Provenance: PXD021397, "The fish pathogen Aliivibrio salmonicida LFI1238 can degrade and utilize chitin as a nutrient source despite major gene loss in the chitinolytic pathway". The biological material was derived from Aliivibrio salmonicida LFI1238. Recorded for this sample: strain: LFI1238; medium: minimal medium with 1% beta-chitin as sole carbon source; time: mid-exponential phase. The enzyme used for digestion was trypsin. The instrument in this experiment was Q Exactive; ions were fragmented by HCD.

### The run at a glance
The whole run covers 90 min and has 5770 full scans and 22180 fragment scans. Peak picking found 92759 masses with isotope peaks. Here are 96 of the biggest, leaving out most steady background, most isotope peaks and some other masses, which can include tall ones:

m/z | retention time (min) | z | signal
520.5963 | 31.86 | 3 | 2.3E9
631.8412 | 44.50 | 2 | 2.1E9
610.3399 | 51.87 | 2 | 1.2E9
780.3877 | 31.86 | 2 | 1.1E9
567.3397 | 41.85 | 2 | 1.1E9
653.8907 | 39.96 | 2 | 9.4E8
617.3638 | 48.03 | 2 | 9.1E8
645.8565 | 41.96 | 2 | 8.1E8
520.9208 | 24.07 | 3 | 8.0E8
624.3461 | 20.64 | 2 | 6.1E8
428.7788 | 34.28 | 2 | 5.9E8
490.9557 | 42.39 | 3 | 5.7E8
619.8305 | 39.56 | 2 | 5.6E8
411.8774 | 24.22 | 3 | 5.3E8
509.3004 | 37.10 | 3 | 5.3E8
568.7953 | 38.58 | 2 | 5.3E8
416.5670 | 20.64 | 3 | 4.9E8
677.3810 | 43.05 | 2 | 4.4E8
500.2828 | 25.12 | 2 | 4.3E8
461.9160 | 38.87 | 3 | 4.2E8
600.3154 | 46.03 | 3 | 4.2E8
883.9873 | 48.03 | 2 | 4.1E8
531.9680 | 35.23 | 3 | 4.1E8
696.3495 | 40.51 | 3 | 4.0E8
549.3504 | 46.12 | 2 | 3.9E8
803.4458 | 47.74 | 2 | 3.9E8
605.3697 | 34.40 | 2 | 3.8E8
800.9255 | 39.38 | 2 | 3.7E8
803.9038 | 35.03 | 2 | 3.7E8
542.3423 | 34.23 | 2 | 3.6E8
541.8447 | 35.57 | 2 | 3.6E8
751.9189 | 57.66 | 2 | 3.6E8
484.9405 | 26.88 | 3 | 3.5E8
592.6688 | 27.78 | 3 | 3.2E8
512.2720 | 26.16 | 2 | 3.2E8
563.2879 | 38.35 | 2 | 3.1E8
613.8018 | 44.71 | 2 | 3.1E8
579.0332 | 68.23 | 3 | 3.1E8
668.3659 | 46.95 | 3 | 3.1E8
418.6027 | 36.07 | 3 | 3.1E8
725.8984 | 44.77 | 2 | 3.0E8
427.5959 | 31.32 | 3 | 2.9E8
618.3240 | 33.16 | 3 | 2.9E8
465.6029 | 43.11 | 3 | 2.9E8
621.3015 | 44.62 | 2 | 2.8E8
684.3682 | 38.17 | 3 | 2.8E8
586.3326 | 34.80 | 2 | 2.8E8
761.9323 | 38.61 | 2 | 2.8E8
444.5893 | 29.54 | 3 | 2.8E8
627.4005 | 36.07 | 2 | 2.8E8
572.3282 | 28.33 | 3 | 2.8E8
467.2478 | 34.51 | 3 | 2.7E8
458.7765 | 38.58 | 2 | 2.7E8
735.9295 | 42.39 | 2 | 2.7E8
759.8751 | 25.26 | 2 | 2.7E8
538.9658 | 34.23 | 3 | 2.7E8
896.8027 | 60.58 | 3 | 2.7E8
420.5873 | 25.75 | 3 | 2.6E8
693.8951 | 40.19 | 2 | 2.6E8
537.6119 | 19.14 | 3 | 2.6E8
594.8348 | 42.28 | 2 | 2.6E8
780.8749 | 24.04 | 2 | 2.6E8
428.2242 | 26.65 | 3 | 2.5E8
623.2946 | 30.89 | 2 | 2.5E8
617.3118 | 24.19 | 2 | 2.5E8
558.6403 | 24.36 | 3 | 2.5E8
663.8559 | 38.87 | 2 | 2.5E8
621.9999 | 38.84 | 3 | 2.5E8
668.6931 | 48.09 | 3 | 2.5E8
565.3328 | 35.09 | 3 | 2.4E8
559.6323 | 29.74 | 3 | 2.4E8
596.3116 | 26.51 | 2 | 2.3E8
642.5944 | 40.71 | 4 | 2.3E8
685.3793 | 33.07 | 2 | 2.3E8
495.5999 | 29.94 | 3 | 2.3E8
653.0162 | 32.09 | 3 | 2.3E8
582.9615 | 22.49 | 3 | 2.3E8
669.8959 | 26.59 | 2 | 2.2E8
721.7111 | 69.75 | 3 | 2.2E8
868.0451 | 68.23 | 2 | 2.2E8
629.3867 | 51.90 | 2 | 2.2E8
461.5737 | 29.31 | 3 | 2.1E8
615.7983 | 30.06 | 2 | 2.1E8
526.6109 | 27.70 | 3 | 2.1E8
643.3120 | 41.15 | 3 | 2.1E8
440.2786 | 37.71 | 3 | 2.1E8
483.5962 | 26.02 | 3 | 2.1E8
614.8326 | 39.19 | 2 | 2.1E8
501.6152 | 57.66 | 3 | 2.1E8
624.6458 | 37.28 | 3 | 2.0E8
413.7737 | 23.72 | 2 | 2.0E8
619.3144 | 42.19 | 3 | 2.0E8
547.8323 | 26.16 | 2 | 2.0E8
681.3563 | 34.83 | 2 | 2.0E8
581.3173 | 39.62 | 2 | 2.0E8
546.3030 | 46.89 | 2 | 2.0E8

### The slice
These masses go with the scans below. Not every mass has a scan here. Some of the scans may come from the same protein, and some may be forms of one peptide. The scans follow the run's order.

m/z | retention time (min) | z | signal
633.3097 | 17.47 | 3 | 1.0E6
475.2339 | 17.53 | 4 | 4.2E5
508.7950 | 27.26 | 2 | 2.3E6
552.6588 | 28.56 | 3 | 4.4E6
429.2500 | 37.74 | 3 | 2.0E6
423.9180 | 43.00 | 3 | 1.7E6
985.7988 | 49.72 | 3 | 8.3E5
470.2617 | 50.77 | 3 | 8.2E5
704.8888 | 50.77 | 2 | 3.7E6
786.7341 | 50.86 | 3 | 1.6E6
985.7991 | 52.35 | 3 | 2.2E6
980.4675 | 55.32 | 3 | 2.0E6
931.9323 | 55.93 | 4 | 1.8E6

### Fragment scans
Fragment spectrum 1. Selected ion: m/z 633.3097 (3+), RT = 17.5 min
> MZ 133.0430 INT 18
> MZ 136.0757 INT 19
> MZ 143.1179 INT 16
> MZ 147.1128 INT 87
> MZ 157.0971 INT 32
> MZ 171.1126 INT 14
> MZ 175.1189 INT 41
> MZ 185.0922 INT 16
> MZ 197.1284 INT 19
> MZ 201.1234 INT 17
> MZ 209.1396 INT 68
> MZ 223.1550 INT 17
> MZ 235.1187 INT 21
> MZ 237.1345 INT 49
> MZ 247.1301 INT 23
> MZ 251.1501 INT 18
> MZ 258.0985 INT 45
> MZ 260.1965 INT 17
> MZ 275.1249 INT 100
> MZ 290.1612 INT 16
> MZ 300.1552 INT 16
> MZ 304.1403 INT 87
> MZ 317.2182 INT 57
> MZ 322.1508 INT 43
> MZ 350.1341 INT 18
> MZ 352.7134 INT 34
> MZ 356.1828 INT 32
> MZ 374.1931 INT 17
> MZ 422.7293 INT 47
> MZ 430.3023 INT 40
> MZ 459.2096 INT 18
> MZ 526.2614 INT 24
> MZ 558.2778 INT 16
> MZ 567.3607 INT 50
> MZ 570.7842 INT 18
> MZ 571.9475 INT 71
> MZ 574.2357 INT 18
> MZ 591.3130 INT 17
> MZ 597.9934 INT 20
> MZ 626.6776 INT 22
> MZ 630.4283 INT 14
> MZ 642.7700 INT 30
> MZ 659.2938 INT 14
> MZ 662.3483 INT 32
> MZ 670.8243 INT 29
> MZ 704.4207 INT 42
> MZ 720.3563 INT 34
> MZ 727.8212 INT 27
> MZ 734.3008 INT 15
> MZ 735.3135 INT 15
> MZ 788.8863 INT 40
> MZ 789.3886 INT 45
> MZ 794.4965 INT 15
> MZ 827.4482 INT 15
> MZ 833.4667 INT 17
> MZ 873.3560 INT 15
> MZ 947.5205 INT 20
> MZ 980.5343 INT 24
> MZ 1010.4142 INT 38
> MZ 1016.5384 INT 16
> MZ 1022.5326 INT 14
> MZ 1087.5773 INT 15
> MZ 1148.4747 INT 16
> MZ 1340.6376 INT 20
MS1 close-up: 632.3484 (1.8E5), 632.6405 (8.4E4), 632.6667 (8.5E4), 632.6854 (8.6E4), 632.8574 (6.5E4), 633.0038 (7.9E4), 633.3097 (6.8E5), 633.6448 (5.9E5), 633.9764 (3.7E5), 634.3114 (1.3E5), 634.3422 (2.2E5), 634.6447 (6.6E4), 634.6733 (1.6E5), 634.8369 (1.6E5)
Matched peaks: {"133.04": "immonium C(cam)", "147.11": "y1+", "157.10": "a2+", "185.09": "b2+", "260.20": "y2+", "300.16": "internal-VAE", "304.14": "b3-H2O+", "317.22": "y3+", "322.15": "b3+", "352.71": "y6++", "374.19": "internal-HHV", "430.30": "y4+", "459.21": "b4+", "526.26": "y13+++", "558.28": "b5+", "567.36": "y5+", "570.78": "y9++", "571.95": "y14+++", "670.82": "y11++", "704.42": "y6+", "720.36": "y12++", "788.89": "y13++", "789.39": "y13++ 13C", "833.47": "y7+", "980.53": "y8+", "1340.64": "y11+"}
Interpretation: SPHHVAEC(+57.02)FEHHIGIK, 0.99
Protein: Glutathione peroxidase (VSAL_II0564, B6ERI5)

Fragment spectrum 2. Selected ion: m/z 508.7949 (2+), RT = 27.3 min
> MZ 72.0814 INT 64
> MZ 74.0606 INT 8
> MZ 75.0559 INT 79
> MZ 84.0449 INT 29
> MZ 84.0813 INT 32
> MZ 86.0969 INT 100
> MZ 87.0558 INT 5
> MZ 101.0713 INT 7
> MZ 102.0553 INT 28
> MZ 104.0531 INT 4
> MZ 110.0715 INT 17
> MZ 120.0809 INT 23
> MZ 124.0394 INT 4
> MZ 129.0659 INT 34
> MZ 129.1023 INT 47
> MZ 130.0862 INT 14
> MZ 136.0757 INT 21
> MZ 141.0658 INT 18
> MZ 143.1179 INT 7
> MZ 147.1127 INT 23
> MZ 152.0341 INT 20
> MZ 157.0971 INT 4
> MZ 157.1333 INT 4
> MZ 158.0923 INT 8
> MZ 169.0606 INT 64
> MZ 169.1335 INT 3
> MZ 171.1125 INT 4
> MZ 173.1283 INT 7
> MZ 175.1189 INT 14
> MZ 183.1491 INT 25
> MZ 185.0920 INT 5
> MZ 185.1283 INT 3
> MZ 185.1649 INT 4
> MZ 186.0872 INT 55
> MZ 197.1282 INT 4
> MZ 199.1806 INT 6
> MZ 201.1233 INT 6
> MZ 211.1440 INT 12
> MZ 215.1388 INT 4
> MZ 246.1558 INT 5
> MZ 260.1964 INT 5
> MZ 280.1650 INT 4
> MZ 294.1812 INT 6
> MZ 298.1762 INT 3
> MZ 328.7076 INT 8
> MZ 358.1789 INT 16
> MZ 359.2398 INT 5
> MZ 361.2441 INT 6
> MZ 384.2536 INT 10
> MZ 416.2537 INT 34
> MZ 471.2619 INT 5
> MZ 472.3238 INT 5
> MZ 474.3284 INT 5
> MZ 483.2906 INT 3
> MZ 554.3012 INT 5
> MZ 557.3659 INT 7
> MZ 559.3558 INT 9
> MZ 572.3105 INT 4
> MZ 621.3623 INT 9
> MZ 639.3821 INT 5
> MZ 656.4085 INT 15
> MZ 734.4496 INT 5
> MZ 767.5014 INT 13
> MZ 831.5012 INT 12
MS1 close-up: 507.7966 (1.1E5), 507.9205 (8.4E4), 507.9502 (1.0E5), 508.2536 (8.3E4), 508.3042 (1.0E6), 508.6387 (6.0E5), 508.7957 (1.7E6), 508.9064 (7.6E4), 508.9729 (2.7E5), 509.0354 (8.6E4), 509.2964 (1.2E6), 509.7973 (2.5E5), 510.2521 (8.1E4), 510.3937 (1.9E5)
Matched peaks: {"74.06": "immonium T", "84.04": "immonium Q-NH3", "84.08": "immonium K-NH3", "86.10": "immonium L/I", "101.07": "immonium Q", "104.05": "immonium M", "129.10": "y1-H2O+", "130.09": "y1-NH3+", "147.11": "y1+", "158.09": "a2+", "169.06": "b2-NH3+", "186.09": "b2+", "260.20": "y2+", "358.18": "internal-PLM(+15.99)", "361.24": "y3+", "384.25": "y7-CH4SO++", "416.25": "y7++", "471.26": "internal-PLM(+15.99)I", "474.33": "y4+", "557.37": "y5-CH4SO+", "572.31": "internal-PLM(+15.99)IT", "621.36": "y5+", "734.45": "y6+", "767.50": "y7-CH4SO+", "831.50": "y7+"}
Interpretation: GQPLM(+15.99)ITLK, 0.99
Protein: Glutathione peroxidase (VSAL_II0564, B6ERI5)
Looks chimeric with: KVPLGSGVEPSLIAR, 3+, precursor 508.30. Ions: y1+ 175.12, y2+ 246.16, y3+ 359.24, y4+ 472.32, y5+ 559.36, b7+ 639.38, y6+ 656.41

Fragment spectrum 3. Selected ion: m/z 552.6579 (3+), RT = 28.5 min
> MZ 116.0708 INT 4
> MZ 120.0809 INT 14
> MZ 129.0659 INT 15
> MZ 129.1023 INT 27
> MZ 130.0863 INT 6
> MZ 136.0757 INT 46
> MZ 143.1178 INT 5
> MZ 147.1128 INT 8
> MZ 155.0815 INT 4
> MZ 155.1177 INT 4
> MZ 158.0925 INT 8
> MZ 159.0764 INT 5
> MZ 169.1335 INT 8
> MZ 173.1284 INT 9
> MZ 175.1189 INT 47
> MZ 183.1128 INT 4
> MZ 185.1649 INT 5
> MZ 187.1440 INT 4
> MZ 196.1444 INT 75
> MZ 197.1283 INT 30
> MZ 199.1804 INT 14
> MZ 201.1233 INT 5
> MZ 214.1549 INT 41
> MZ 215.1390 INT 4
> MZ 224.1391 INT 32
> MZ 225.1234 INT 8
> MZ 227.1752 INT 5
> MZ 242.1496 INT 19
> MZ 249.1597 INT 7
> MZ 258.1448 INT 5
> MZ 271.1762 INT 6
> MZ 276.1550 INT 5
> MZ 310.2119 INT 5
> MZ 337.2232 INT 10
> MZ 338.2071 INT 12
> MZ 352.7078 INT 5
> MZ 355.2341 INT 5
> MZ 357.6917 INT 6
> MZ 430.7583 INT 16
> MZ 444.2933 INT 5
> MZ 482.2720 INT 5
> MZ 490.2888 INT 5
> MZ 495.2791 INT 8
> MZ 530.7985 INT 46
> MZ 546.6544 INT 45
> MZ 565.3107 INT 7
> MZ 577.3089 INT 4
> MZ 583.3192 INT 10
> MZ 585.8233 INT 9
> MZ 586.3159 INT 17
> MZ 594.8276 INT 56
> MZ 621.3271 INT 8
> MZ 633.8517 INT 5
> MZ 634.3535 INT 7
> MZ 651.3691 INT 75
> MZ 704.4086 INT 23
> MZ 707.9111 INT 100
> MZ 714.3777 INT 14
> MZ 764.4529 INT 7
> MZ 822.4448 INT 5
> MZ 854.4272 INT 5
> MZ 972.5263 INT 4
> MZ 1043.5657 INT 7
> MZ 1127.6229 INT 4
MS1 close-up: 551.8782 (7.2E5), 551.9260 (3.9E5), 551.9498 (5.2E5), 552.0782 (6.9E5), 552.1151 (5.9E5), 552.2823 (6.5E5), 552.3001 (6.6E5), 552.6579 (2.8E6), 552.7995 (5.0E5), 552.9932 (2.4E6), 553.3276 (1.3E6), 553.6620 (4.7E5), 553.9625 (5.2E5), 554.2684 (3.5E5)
Matched peaks: {"136.08": "immonium Y", "158.09": "y1-NH3+", "175.12": "y1+", "199.18": "internal-II-CO", "214.15": "a2+", "224.14": "b2-H2O+", "225.12": "b2-NH3+", "227.18": "internal-II", "242.15": "b2+", "271.18": "y2-NH3+", "337.22": "b3-H2O+", "338.21": "b3-NH3+", "352.71": "y6++", "355.23": "b3+", "430.76": "y7++", "444.29": "y4+", "495.28": "y8++", "530.80": "y9++", "546.65": "p-H2O+++", "585.82": "y10-H2O++", "586.32": "y10-NH3++", "594.83": "y10++", "651.37": "y11++", "704.41": "y6+", "707.91": "y12++", "764.45": "y13++", "972.53": "y8-NH3+", "1043.57": "y9-NH3+"}
Interpretation: QIILQAERPYGVIR, 0.99
Protein: beta-N-acetylhexosaminidase (VSAL_I2989, B6EGV7)

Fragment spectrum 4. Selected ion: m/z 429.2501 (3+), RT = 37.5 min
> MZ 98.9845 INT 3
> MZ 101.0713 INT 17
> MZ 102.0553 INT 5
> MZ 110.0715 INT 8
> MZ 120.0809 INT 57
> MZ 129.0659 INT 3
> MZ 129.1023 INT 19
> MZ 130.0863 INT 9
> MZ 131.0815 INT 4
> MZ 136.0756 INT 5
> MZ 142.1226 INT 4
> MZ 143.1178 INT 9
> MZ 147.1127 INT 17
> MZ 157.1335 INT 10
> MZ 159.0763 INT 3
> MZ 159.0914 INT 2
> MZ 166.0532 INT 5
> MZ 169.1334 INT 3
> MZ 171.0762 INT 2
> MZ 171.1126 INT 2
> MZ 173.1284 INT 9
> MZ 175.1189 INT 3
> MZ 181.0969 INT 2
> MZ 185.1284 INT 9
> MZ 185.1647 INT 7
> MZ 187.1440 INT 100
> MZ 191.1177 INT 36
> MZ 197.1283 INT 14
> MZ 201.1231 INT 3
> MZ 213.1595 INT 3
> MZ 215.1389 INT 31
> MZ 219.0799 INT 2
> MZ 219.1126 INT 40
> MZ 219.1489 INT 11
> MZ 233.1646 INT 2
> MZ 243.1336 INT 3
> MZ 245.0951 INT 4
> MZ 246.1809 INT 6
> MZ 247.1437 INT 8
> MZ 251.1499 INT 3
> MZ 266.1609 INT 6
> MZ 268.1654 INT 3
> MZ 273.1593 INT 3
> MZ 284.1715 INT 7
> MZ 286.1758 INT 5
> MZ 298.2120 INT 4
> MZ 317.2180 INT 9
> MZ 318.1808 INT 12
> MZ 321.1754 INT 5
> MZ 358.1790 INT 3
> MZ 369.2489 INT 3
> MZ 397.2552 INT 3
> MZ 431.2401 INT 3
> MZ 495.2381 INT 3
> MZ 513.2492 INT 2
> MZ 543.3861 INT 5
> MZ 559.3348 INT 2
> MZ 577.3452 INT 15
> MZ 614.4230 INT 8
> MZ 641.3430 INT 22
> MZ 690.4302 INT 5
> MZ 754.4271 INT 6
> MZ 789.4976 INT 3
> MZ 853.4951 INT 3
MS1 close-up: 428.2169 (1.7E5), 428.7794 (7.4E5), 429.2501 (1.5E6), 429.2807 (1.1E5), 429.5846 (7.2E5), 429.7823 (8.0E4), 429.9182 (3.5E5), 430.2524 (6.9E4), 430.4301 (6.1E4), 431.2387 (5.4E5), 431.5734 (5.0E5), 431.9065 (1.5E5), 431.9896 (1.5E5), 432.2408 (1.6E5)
Matched peaks: {"110.07": "immonium H", "120.08": "immonium F", "129.10": "y1-H2O+", "130.09": "y1-NH3+", "147.11": "y1+", "157.13": "internal-LA-CO", "185.13": "internal-LA", "185.16": "internal-VL-CO", "187.14": "a2+", "191.12": "internal-AF-CO", "197.13": "b2-H2O+", "213.16": "internal-VL", "215.14": "b2+", "219.11": "internal-AF", "219.15": "internal-FV-CO", "245.10": "internal-PM(+15.99)", "247.14": "internal-FV", "251.15": "internal-LH", "266.16": "y2-H2O+", "268.17": "b3-H2O+", "284.17": "y2+", "286.18": "b3+", "318.18": "internal-AFV", "321.18": "y5++", "358.18": "internal-LPM(+15.99)", "397.26": "y3+", "495.24": "internal-PM(+15.99)LH", "577.35": "y5-CH4SO+", "641.34": "y5+", "690.43": "y6-CH4SO+", "754.43": "y6+", "789.50": "y7-CH4SO+", "853.50": "y7+"}
Interpretation: TLAFVLPM(+15.99)LHK, 0.99
Protein: ATP-dependent RNA helicase (VSAL_II0657, B6ERS7)

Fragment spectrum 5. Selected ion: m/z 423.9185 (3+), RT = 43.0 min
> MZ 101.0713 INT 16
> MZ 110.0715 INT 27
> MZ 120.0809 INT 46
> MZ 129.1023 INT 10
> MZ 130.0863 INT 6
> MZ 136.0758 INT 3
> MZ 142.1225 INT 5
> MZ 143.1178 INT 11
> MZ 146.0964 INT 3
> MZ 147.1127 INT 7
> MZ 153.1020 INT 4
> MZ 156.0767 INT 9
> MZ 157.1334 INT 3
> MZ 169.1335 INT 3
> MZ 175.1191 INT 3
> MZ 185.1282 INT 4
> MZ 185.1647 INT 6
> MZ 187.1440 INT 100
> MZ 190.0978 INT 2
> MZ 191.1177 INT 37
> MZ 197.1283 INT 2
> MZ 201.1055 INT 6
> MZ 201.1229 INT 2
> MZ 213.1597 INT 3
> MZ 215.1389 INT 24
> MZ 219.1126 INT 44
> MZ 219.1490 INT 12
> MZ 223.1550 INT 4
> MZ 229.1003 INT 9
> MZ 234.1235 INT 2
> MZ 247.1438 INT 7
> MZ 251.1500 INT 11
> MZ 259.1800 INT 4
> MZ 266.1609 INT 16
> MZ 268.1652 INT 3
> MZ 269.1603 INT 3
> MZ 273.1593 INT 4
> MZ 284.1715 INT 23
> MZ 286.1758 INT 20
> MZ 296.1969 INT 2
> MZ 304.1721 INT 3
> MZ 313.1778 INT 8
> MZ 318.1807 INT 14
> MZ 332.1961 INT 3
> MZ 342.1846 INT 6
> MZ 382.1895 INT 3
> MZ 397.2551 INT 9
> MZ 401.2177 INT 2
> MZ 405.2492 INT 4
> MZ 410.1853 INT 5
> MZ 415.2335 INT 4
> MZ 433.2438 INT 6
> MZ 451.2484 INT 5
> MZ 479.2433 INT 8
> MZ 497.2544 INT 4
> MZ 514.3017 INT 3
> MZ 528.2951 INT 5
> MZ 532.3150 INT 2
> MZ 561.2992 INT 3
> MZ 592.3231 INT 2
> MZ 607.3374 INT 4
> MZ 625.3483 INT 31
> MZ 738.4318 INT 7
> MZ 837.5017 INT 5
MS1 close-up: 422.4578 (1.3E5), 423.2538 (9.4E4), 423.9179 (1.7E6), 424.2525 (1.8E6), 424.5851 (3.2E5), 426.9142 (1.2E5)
Compared with scan 4, the neutral mass is about 15.99 Da lighter. Shared peaks include scan 4's b2+, b3+, y1+, y2+ and y3+. Moved by the same mass, divided by the ion's charge: that scan's y5+ to 625.35, y5++ to 313.18, y6+ to 738.43, y7+ to 837.50.
Matched peaks: {"110.07": "immonium H", "120.08": "immonium F", "129.10": "y1-H2O+", "130.09": "y1-NH3+", "147.11": "y1+", "157.13": "internal-LA-CO", "185.13": "internal-LA", "185.16": "internal-VL-CO", "187.14": "a2+", "191.12": "internal-AF-CO", "197.13": "b2-H2O+", "201.11": "internal-PM-CO", "213.16": "internal-VL", "215.14": "b2+", "219.11": "internal-AF", "219.15": "internal-FV-CO", "223.16": "internal-LH-CO", "229.10": "internal-PM", "247.14": "internal-FV", "251.15": "internal-LH", "266.16": "y2-H2O+", "268.17": "b3-H2O+", "284.17": "y2+", "286.18": "b3+", "313.18": "y5++", "318.18": "internal-AFV", "332.20": "internal-LAF", "342.18": "internal-LPM", "382.19": "internal-MLH", "397.26": "y3+", "405.25": "a4+", "415.23": "b4-H2O+", "433.24": "b4+", "479.24": "internal-PMLH", "514.30": "b5-H2O+", "528.30": "y4+", "532.32": "b5+", "625.35": "y5+", "738.43": "y6+", "837.50": "y7+"}
Interpretation: TLAFVLPMLHK, 0.99
Protein: ATP-dependent RNA helicase (VSAL_II0657, B6ERS7)

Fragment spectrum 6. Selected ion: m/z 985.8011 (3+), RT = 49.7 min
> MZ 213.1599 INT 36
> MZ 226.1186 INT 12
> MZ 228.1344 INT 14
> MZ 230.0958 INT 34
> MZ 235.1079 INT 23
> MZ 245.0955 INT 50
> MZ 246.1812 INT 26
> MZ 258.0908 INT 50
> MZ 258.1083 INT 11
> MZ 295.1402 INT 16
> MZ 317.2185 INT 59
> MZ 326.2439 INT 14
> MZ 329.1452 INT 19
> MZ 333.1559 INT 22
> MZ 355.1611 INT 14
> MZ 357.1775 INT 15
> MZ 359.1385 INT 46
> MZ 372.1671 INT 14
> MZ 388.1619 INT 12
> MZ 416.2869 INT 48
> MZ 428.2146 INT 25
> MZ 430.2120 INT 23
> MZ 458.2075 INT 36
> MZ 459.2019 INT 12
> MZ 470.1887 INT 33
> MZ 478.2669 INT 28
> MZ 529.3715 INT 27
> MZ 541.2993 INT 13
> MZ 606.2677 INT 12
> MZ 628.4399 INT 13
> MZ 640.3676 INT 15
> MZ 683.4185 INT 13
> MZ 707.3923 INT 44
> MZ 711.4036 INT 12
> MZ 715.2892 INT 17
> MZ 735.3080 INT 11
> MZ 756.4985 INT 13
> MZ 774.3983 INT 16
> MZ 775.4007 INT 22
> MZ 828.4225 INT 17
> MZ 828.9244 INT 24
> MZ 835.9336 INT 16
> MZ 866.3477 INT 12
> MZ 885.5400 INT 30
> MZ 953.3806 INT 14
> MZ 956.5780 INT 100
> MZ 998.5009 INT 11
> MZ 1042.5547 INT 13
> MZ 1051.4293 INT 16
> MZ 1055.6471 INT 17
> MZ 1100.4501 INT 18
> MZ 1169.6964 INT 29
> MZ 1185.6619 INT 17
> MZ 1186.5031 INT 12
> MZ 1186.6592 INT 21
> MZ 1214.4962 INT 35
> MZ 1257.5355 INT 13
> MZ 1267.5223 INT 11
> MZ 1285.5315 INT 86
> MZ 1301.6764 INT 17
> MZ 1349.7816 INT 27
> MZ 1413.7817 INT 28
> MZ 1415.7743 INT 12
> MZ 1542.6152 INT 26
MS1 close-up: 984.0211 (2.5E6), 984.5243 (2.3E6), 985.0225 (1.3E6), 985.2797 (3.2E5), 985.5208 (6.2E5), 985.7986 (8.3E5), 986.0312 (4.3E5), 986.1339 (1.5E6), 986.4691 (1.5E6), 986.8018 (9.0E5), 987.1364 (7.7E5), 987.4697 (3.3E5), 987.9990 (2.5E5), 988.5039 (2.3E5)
Matched peaks: {"213.16": "internal-VI", "228.13": "internal-QV", "230.10": "internal-PC(+57.02)-CO", "235.11": "internal-FS", "245.10": "internal-PM(+15.99)", "246.18": "y2+", "258.09": "internal-PC(+57.02)", "258.11": "internal-EQ", "317.22": "y3+", "329.15": "internal-AEQ", "333.16": "b3+", "357.18": "internal-EQV", "359.14": "internal-PM(+15.99)N", "372.17": "internal-FSH", "388.16": "internal-SHY", "416.29": "y4+", "428.21": "internal-VAEQ", "458.21": "internal-PM(+15.99)NV", "459.20": "internal-SHYA", "529.37": "y5+", "628.44": "y6+", "707.39": "y13++", "715.29": "internal-PC(+57.02)PM(+15.99)NV", "756.50": "y7+", "835.93": "y15++", "885.54": "y8+", "956.58": "y9+", "1051.43": "b9+", "1055.65": "y10+", "1100.45": "b19++", "1169.70": "y11+", "1186.50": "a10+", "1214.50": "b10+", "1257.54": "a11+", "1267.52": "b11-H2O+", "1285.53": "b11+", "1349.78": "y13-CH4SO+", "1413.78": "y13+", "1542.62": "b13+"}
Interpretation: GQFSMEFSHYAPC(+57.02)PM(+15.99)NVAEQVIVAVK, 0.99
Protein: Elongation factor G (fusA, B6ENH1)

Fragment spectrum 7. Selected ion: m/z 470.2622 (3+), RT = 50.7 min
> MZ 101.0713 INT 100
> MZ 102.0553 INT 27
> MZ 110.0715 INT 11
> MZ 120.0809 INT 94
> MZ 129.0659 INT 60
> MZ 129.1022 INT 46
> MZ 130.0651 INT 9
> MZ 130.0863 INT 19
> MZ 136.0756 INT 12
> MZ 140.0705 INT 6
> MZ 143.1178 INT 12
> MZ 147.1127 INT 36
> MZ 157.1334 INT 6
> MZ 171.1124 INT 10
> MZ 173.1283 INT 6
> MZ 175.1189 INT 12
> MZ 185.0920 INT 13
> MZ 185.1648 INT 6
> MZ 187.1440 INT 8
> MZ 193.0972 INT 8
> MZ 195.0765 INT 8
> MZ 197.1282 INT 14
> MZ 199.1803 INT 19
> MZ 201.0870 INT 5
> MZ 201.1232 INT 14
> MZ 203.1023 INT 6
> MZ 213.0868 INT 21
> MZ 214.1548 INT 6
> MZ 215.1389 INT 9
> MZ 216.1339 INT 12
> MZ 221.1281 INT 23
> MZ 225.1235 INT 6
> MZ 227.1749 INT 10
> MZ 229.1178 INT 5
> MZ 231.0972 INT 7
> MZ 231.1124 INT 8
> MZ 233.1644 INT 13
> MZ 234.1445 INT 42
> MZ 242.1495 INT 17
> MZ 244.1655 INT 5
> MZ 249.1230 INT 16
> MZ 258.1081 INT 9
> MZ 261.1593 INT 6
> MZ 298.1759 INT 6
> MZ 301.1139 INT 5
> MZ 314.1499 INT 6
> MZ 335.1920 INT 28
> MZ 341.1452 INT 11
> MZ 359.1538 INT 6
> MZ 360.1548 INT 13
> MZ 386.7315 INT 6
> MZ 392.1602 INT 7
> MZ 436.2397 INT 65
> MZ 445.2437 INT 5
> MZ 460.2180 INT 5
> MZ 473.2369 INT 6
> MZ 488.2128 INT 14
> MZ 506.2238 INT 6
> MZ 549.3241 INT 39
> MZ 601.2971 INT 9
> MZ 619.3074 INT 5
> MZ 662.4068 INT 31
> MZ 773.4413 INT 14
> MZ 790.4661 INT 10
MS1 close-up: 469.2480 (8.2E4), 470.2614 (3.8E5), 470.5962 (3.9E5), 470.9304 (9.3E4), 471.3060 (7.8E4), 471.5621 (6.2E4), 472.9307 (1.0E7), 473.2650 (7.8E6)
Matched peaks: {"101.07": "a2+", "102.06": "immonium E", "120.08": "immonium F", "129.07": "b2+", "129.10": "y1-H2O+", "130.09": "y1-NH3+", "147.11": "y1+", "185.09": "internal-TT-H2O", "187.14": "internal-IT-CO", "197.13": "internal-IT-H2O", "199.18": "internal-LI-CO", "201.09": "internal-AE", "203.10": "internal-TT", "213.09": "internal-ET-H2O", "214.15": "internal-LQ-CO", "215.14": "internal-IT", "216.13": "y2-H2O+", "221.13": "internal-TF-CO", "227.17": "internal-LI", "231.10": "internal-ET", "231.11": "internal-TF-H2O", "233.16": "internal-FL-CO", "234.14": "y2+", "242.15": "internal-LQ", "249.12": "internal-TF", "258.11": "b3+", "261.16": "internal-FL", "335.19": "y3+", "341.15": "b4-H2O+", "359.15": "b4+", "386.73": "y7-H2O++", "436.24": "y4+", "488.21": "b5-H2O+", "506.22": "b5+", "549.32": "y5+", "601.30": "b6-H2O+", "619.31": "b6+", "662.41": "y6+", "773.44": "y7-NH3+", "790.47": "y7+"}
Interpretation: GAETFLQLITTSK, 0.99
Protein: beta-N-acetylhexosaminidase (VSAL_I2989, B6EGV7)

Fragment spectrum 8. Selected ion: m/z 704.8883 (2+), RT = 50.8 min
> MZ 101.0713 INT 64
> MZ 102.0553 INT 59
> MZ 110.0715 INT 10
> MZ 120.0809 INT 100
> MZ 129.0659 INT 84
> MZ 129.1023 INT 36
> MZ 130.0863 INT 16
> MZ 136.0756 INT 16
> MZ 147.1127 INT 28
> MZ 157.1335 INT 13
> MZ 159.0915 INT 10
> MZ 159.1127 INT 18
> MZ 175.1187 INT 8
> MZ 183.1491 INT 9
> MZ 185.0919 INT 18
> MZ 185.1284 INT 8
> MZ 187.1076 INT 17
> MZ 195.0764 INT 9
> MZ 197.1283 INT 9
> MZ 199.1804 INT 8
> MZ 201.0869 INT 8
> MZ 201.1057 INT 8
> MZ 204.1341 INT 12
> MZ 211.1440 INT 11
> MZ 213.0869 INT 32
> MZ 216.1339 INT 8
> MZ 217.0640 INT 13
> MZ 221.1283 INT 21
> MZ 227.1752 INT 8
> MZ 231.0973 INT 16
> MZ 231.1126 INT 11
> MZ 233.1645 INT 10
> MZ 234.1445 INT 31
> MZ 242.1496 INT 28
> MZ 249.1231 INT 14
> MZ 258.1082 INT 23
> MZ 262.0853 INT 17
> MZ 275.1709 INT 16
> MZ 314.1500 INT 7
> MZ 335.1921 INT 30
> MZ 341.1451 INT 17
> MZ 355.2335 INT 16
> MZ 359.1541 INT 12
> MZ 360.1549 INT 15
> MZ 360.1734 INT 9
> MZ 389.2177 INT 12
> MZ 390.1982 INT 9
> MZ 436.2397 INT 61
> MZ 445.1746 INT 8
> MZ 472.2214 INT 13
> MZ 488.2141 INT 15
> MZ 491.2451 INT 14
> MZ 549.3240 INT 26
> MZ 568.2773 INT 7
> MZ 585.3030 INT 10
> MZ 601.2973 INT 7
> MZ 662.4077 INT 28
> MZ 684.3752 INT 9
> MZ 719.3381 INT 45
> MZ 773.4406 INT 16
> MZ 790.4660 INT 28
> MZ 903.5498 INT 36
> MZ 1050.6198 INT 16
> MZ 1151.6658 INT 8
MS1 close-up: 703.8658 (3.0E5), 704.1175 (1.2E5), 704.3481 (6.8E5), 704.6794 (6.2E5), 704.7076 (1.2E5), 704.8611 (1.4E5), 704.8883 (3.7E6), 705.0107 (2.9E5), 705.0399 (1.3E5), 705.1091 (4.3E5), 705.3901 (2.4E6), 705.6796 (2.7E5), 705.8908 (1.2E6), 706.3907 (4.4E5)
The same neutral mass as scan 7, in a different charge state and at about the same time. The peaks in common include scan 7's b4+, y1+, y2+, y3+, y4+, y5+, y6+ and y7+.
Matched peaks: {"101.07": "a2+", "102.06": "immonium E", "120.08": "immonium F", "129.07": "b2+", "129.10": "y1-H2O+", "130.09": "y1-NH3+", "147.11": "y1+", "199.18": "internal-LI-CO", "201.09": "internal-AE", "213.09": "internal-ET-H2O", "216.13": "y2-H2O+", "221.13": "internal-TF-CO", "227.18": "internal-LI", "231.10": "internal-ET", "231.11": "internal-TF-H2O", "234.14": "y2+", "242.15": "internal-LQ", "249.12": "internal-TF", "258.11": "b3+", "335.19": "y3+", "341.15": "b4-H2O+", "355.23": "internal-LQL", "359.15": "b4+", "389.22": "internal-FLQ", "436.24": "y4+", "488.21": "b5-H2O+", "549.32": "y5+", "601.30": "b6-H2O+", "662.41": "y6+", "773.44": "y7-NH3+", "790.47": "y7+", "903.55": "y8+", "1050.62": "y9+", "1151.67": "y10+"}
Interpretation: GAETFLQLITTSK, 0.99
Protein: beta-N-acetylhexosaminidase (VSAL_I2989, B6EGV7)

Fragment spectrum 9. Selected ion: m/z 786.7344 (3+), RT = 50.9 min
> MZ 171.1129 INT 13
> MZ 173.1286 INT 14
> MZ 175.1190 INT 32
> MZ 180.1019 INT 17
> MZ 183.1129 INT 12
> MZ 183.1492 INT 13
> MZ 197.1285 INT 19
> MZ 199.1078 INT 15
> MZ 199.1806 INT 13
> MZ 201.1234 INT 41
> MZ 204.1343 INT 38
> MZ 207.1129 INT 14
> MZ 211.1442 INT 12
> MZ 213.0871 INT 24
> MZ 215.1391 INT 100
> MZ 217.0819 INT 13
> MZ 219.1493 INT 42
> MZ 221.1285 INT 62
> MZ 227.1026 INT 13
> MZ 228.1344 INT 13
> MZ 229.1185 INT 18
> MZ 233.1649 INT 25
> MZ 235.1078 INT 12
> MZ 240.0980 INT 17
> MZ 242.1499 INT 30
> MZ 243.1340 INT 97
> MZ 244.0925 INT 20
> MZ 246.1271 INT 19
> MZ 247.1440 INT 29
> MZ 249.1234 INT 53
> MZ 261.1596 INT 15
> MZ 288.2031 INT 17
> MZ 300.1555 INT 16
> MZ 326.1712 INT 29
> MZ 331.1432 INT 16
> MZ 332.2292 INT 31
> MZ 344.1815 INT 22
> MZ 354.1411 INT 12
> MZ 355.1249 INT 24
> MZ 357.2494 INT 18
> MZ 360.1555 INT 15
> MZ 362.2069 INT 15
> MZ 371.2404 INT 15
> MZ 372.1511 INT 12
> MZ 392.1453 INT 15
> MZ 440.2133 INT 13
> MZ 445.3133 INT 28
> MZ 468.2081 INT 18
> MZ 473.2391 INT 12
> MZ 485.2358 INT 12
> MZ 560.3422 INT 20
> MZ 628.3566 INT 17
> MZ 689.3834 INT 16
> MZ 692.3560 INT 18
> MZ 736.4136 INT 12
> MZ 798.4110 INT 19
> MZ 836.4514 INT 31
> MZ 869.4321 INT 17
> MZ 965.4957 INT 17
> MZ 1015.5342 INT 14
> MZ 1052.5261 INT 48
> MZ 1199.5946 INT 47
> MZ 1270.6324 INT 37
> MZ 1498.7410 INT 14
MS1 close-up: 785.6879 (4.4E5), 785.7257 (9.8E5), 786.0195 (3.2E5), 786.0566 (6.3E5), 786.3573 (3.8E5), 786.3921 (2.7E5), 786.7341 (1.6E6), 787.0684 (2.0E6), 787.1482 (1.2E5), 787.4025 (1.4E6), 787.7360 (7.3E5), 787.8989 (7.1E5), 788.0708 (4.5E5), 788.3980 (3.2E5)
Matched peaks: {"201.12": "internal-DL-CO", "204.13": "y2+", "207.11": "internal-FS-CO", "215.14": "a2+", "217.08": "internal-SE", "221.13": "internal-TF-CO", "229.12": "internal-DL", "233.16": "internal-FL-CO", "235.11": "internal-FS", "242.15": "internal-LQ", "243.13": "b2+", "244.09": "internal-QD", "249.12": "internal-TF", "261.16": "internal-FL", "300.16": "internal-DLA", "326.17": "b3-H2O+", "332.23": "y3+", "344.18": "b3+", "362.21": "internal-TFL", "372.15": "internal-QQD", "392.15": "internal-FED", "445.31": "y4+", "473.24": "b4-H2O+", "485.24": "internal-LQQD", "560.34": "y5+", "689.38": "y6+", "692.36": "y12++", "836.45": "y7+", "965.50": "y8+", "1052.53": "y9+", "1199.59": "y10+", "1270.63": "y11+", "1498.74": "y13+"}
Interpretation: IETFLQQDLAFSEFEDLKGK, 0.99
Protein: ATP-dependent RNA helicase (VSAL_II0657, B6ERS7)

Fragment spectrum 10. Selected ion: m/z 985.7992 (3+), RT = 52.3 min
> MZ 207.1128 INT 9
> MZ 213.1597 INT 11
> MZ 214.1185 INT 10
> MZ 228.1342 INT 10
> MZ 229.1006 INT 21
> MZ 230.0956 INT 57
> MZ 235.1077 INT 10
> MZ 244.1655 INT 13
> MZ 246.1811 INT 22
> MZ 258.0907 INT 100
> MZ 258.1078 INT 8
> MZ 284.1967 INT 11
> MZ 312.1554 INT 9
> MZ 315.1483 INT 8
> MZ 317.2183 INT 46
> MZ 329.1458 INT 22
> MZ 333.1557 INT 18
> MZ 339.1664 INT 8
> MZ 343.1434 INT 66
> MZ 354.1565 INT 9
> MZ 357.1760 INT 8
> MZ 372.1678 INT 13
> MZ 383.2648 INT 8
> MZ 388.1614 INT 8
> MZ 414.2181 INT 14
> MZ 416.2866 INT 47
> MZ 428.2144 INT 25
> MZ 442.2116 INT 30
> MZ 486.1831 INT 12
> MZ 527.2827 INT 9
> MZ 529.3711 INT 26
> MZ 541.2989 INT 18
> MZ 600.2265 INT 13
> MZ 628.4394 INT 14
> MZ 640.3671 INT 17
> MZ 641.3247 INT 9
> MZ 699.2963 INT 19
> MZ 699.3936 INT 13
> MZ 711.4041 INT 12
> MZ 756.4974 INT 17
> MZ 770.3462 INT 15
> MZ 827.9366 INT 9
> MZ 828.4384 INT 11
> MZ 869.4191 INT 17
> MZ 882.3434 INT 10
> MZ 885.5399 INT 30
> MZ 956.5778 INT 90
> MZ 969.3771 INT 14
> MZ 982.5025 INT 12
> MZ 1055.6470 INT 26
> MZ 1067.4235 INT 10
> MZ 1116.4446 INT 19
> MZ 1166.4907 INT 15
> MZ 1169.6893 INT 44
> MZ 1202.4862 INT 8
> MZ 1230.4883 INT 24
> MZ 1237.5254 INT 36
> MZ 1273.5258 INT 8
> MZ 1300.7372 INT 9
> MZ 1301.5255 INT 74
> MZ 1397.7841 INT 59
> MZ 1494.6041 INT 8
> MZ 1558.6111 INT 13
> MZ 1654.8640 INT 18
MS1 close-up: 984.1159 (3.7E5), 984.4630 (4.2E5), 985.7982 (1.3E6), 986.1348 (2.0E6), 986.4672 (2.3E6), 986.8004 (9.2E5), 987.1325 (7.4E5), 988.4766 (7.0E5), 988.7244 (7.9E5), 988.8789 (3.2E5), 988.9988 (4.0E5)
Same precursor as scan 6, but 3 min later. A modification may sit on another residue here, which would move the fragments between the two sites. Recurring here: scan 6's y4+, y5+, y6+, y7+, y8+, y9+, y10+ and y11+.
Matched peaks: {"207.11": "internal-FS-CO", "213.16": "internal-VI", "214.12": "internal-NV", "228.13": "internal-QV", "229.10": "internal-PM", "230.10": "internal-PC(+57.02)-CO", "235.11": "internal-FS", "246.18": "y2+", "258.09": "internal-PC(+57.02)", "258.11": "internal-EQ", "284.20": "internal-IVA", "315.15": "b3-H2O+", "317.22": "y3+", "329.15": "internal-AEQ", "333.16": "b3+", "339.17": "internal-EQV-H2O", "343.14": "internal-PMN", "354.16": "internal-FSH-H2O", "357.18": "internal-EQV", "372.17": "internal-FSH", "383.26": "internal-VIVA", "388.16": "internal-SHY", "416.29": "y4+", "428.21": "internal-VAEQ", "442.21": "internal-PMNV", "486.18": "internal-PC(+57.02)PM", "529.37": "y5+", "600.23": "internal-PC(+57.02)PMN", "628.44": "y6+", "699.30": "internal-PC(+57.02)PMNV", "699.39": "y13++", "756.50": "y7+", "827.94": "y15++", "828.44": "y15++ 13C", "885.54": "y8+", "956.58": "y9+", "1055.65": "y10+", "1067.42": "b9+", "1166.49": "b10-CH4SO+", "1169.69": "y11+", "1202.49": "a10+", "1230.49": "b10+", "1237.53": "b11-CH4SO+", "1273.53": "a11+", "1300.74": "y12+", "1301.53": "b11+", "1397.78": "y13+", "1494.60": "b13-CH4SO+", "1558.61": "b13+", "1654.86": "y15+"}
Interpretation: GQFSM(+15.99)EFSHYAPC(+57.02)PMNVAEQVIVAVK, 0.99
Protein: Elongation factor G (fusA, B6ENH1)

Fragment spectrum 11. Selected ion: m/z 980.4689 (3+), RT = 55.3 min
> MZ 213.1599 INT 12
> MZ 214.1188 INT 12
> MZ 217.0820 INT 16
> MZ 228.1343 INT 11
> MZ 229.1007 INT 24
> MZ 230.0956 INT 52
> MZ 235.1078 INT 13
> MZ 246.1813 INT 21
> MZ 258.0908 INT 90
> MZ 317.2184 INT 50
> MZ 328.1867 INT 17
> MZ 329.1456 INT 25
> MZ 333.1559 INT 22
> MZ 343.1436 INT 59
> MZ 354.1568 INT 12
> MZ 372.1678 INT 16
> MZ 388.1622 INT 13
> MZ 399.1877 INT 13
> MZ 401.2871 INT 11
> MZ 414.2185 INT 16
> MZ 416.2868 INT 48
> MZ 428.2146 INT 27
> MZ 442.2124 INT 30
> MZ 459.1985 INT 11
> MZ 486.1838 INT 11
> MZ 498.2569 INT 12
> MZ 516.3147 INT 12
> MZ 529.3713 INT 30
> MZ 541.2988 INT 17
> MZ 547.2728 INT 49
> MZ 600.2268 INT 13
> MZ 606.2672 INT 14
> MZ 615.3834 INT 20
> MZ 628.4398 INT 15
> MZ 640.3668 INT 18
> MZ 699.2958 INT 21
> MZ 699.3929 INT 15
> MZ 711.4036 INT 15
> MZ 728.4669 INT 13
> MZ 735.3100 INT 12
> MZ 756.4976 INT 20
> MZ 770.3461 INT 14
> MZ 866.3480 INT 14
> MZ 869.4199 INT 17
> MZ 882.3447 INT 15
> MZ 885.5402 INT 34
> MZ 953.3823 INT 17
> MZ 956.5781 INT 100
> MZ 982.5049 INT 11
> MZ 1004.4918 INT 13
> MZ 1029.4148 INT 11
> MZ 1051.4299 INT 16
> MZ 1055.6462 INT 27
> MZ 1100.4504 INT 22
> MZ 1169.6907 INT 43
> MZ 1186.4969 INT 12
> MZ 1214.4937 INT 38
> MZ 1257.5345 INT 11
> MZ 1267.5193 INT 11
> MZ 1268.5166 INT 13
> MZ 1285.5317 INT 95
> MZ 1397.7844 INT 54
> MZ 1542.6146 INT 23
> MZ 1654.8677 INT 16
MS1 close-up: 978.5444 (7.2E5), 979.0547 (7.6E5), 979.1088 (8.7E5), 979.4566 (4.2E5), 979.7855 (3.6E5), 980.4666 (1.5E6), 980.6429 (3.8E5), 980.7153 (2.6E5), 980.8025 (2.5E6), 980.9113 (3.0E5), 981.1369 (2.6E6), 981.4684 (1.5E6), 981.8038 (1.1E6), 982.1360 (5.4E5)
Against scan 10, the neutral mass is about 15.99 Da lighter. Recurring here: that scan's y7+, y8+, y9+, y10+, y11+, y13+, y13++ and y15+. Shifted by that mass: scan 10's b9+ to 1051.43, b10+ to 1214.49, b11+ to 1285.53, b13+ to 1542.61.
Matched peaks: {"213.16": "internal-VI", "214.12": "internal-NV", "228.13": "internal-QV", "229.10": "internal-PM", "230.10": "internal-PC(+57.02)-CO", "235.11": "internal-FS", "246.18": "y2+", "258.09": "internal-PC(+57.02)", "317.22": "y3+", "329.15": "internal-AEQ", "333.16": "b3+", "343.14": "internal-PMN", "354.16": "internal-FSH-H2O", "372.17": "internal-FSH", "388.16": "internal-SHY", "416.29": "y4+", "428.21": "internal-VAEQ", "442.21": "internal-PMNV", "459.20": "internal-SHYA", "486.18": "internal-PC(+57.02)PM", "529.37": "y5+", "600.23": "internal-PC(+57.02)PMN", "628.44": "y6+", "699.30": "internal-PC(+57.02)PMNV", "699.39": "y13++", "756.50": "y7+", "885.54": "y8+", "956.58": "y9+", "1051.43": "b9+", "1055.65": "y10+", "1169.69": "y11+", "1186.50": "a10+", "1214.49": "b10+", "1257.53": "a11+", "1267.52": "b11-H2O+", "1268.52": "b11-H2O+ 13C", "1285.53": "b11+", "1397.78": "y13+", "1542.61": "b13+", "1654.87": "y15+"}
Interpretation: GQFSMEFSHYAPC(+57.02)PMNVAEQVIVAVK, 0.99
Protein: Elongation factor G (fusA, B6ENH1)

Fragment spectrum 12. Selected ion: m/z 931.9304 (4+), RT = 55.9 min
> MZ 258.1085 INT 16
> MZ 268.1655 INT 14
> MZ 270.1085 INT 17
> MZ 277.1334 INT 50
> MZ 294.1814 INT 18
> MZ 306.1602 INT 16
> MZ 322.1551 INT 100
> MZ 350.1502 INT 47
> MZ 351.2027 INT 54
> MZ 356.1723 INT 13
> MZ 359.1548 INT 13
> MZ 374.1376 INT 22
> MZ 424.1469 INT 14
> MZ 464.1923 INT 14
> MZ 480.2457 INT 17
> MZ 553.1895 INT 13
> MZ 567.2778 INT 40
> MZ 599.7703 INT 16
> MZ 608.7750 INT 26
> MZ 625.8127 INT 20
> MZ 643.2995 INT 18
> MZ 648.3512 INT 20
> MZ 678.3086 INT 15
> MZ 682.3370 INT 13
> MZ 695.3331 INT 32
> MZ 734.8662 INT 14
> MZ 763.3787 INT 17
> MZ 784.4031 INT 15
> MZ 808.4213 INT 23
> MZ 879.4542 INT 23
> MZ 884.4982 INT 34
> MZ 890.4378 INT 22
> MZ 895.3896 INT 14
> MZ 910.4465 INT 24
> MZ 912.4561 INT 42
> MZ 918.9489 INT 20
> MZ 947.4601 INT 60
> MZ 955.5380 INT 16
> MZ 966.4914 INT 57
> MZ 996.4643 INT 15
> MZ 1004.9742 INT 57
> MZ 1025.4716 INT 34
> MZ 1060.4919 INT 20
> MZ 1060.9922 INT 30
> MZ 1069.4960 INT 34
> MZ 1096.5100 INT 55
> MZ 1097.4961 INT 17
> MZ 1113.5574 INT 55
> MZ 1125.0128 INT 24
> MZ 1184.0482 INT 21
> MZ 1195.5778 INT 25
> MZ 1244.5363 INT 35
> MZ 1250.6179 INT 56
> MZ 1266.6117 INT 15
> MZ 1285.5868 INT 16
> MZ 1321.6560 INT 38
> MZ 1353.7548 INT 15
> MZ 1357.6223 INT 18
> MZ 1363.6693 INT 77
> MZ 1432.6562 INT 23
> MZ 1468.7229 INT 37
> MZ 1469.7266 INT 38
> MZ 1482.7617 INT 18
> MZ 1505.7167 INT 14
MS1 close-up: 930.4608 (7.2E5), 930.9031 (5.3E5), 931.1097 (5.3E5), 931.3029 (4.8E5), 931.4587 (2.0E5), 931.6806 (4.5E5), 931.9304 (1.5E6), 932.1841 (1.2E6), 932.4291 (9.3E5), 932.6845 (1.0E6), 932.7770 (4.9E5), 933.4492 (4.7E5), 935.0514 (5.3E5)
Matched peaks: nothing assigned
Interpretation: none found

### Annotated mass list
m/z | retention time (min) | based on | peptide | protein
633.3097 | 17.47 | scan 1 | SPHHVAEC(+57.02)FEHHIGIK | Glutathione peroxidase (B6ERI5)
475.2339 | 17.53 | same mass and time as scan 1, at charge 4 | SPHHVAEC(+57.02)FEHHIGIK | Glutathione peroxidase (B6ERI5)
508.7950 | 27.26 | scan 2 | GQPLM(+15.99)ITLK | Glutathione peroxidase (B6ERI5)
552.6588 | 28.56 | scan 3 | QIILQAERPYGVIR | beta-N-acetylhexosaminidase (B6EGV7)
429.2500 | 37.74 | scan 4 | TLAFVLPM(+15.99)LHK | ATP-dependent RNA helicase (B6ERS7)
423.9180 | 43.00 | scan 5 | TLAFVLPMLHK | ATP-dependent RNA helicase (B6ERS7)
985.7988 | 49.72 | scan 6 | GQFSMEFSHYAPC(+57.02)PM(+15.99)NVAEQVIVAVK | fusA
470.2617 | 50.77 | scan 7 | GAETFLQLITTSK | beta-N-acetylhexosaminidase (B6EGV7)
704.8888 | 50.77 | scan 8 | GAETFLQLITTSK | beta-N-acetylhexosaminidase (B6EGV7)
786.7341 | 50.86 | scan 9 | IETFLQQDLAFSEFEDLKGK | ATP-dependent RNA helicase (B6ERS7)
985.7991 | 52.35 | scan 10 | GQFSM(+15.99)EFSHYAPC(+57.02)PMNVAEQVIVAVK | fusA
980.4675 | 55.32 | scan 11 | GQFSMEFSHYAPC(+57.02)PMNVAEQVIVAVK | fusA
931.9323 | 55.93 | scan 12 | unassigned | -

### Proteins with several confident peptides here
- Scans 1 and 2: 2 peptides of Glutathione peroxidase (VSAL_II0564, B6ERI5). These scans cover residues 20-35 and 66-74 of its 82 residues.
- Scans 3, 7 and 8: 2 peptides of beta-N-acetylhexosaminidase (VSAL_I2989, B6EGV7). These scans cover residues 123-149 of its 807 residues.
- Scans 4, 5 and 9: 2 peptides of ATP-dependent RNA helicase (VSAL_II0657, B6ERS7). These scans cover residues 57-67 and 366-385 of its 450 residues.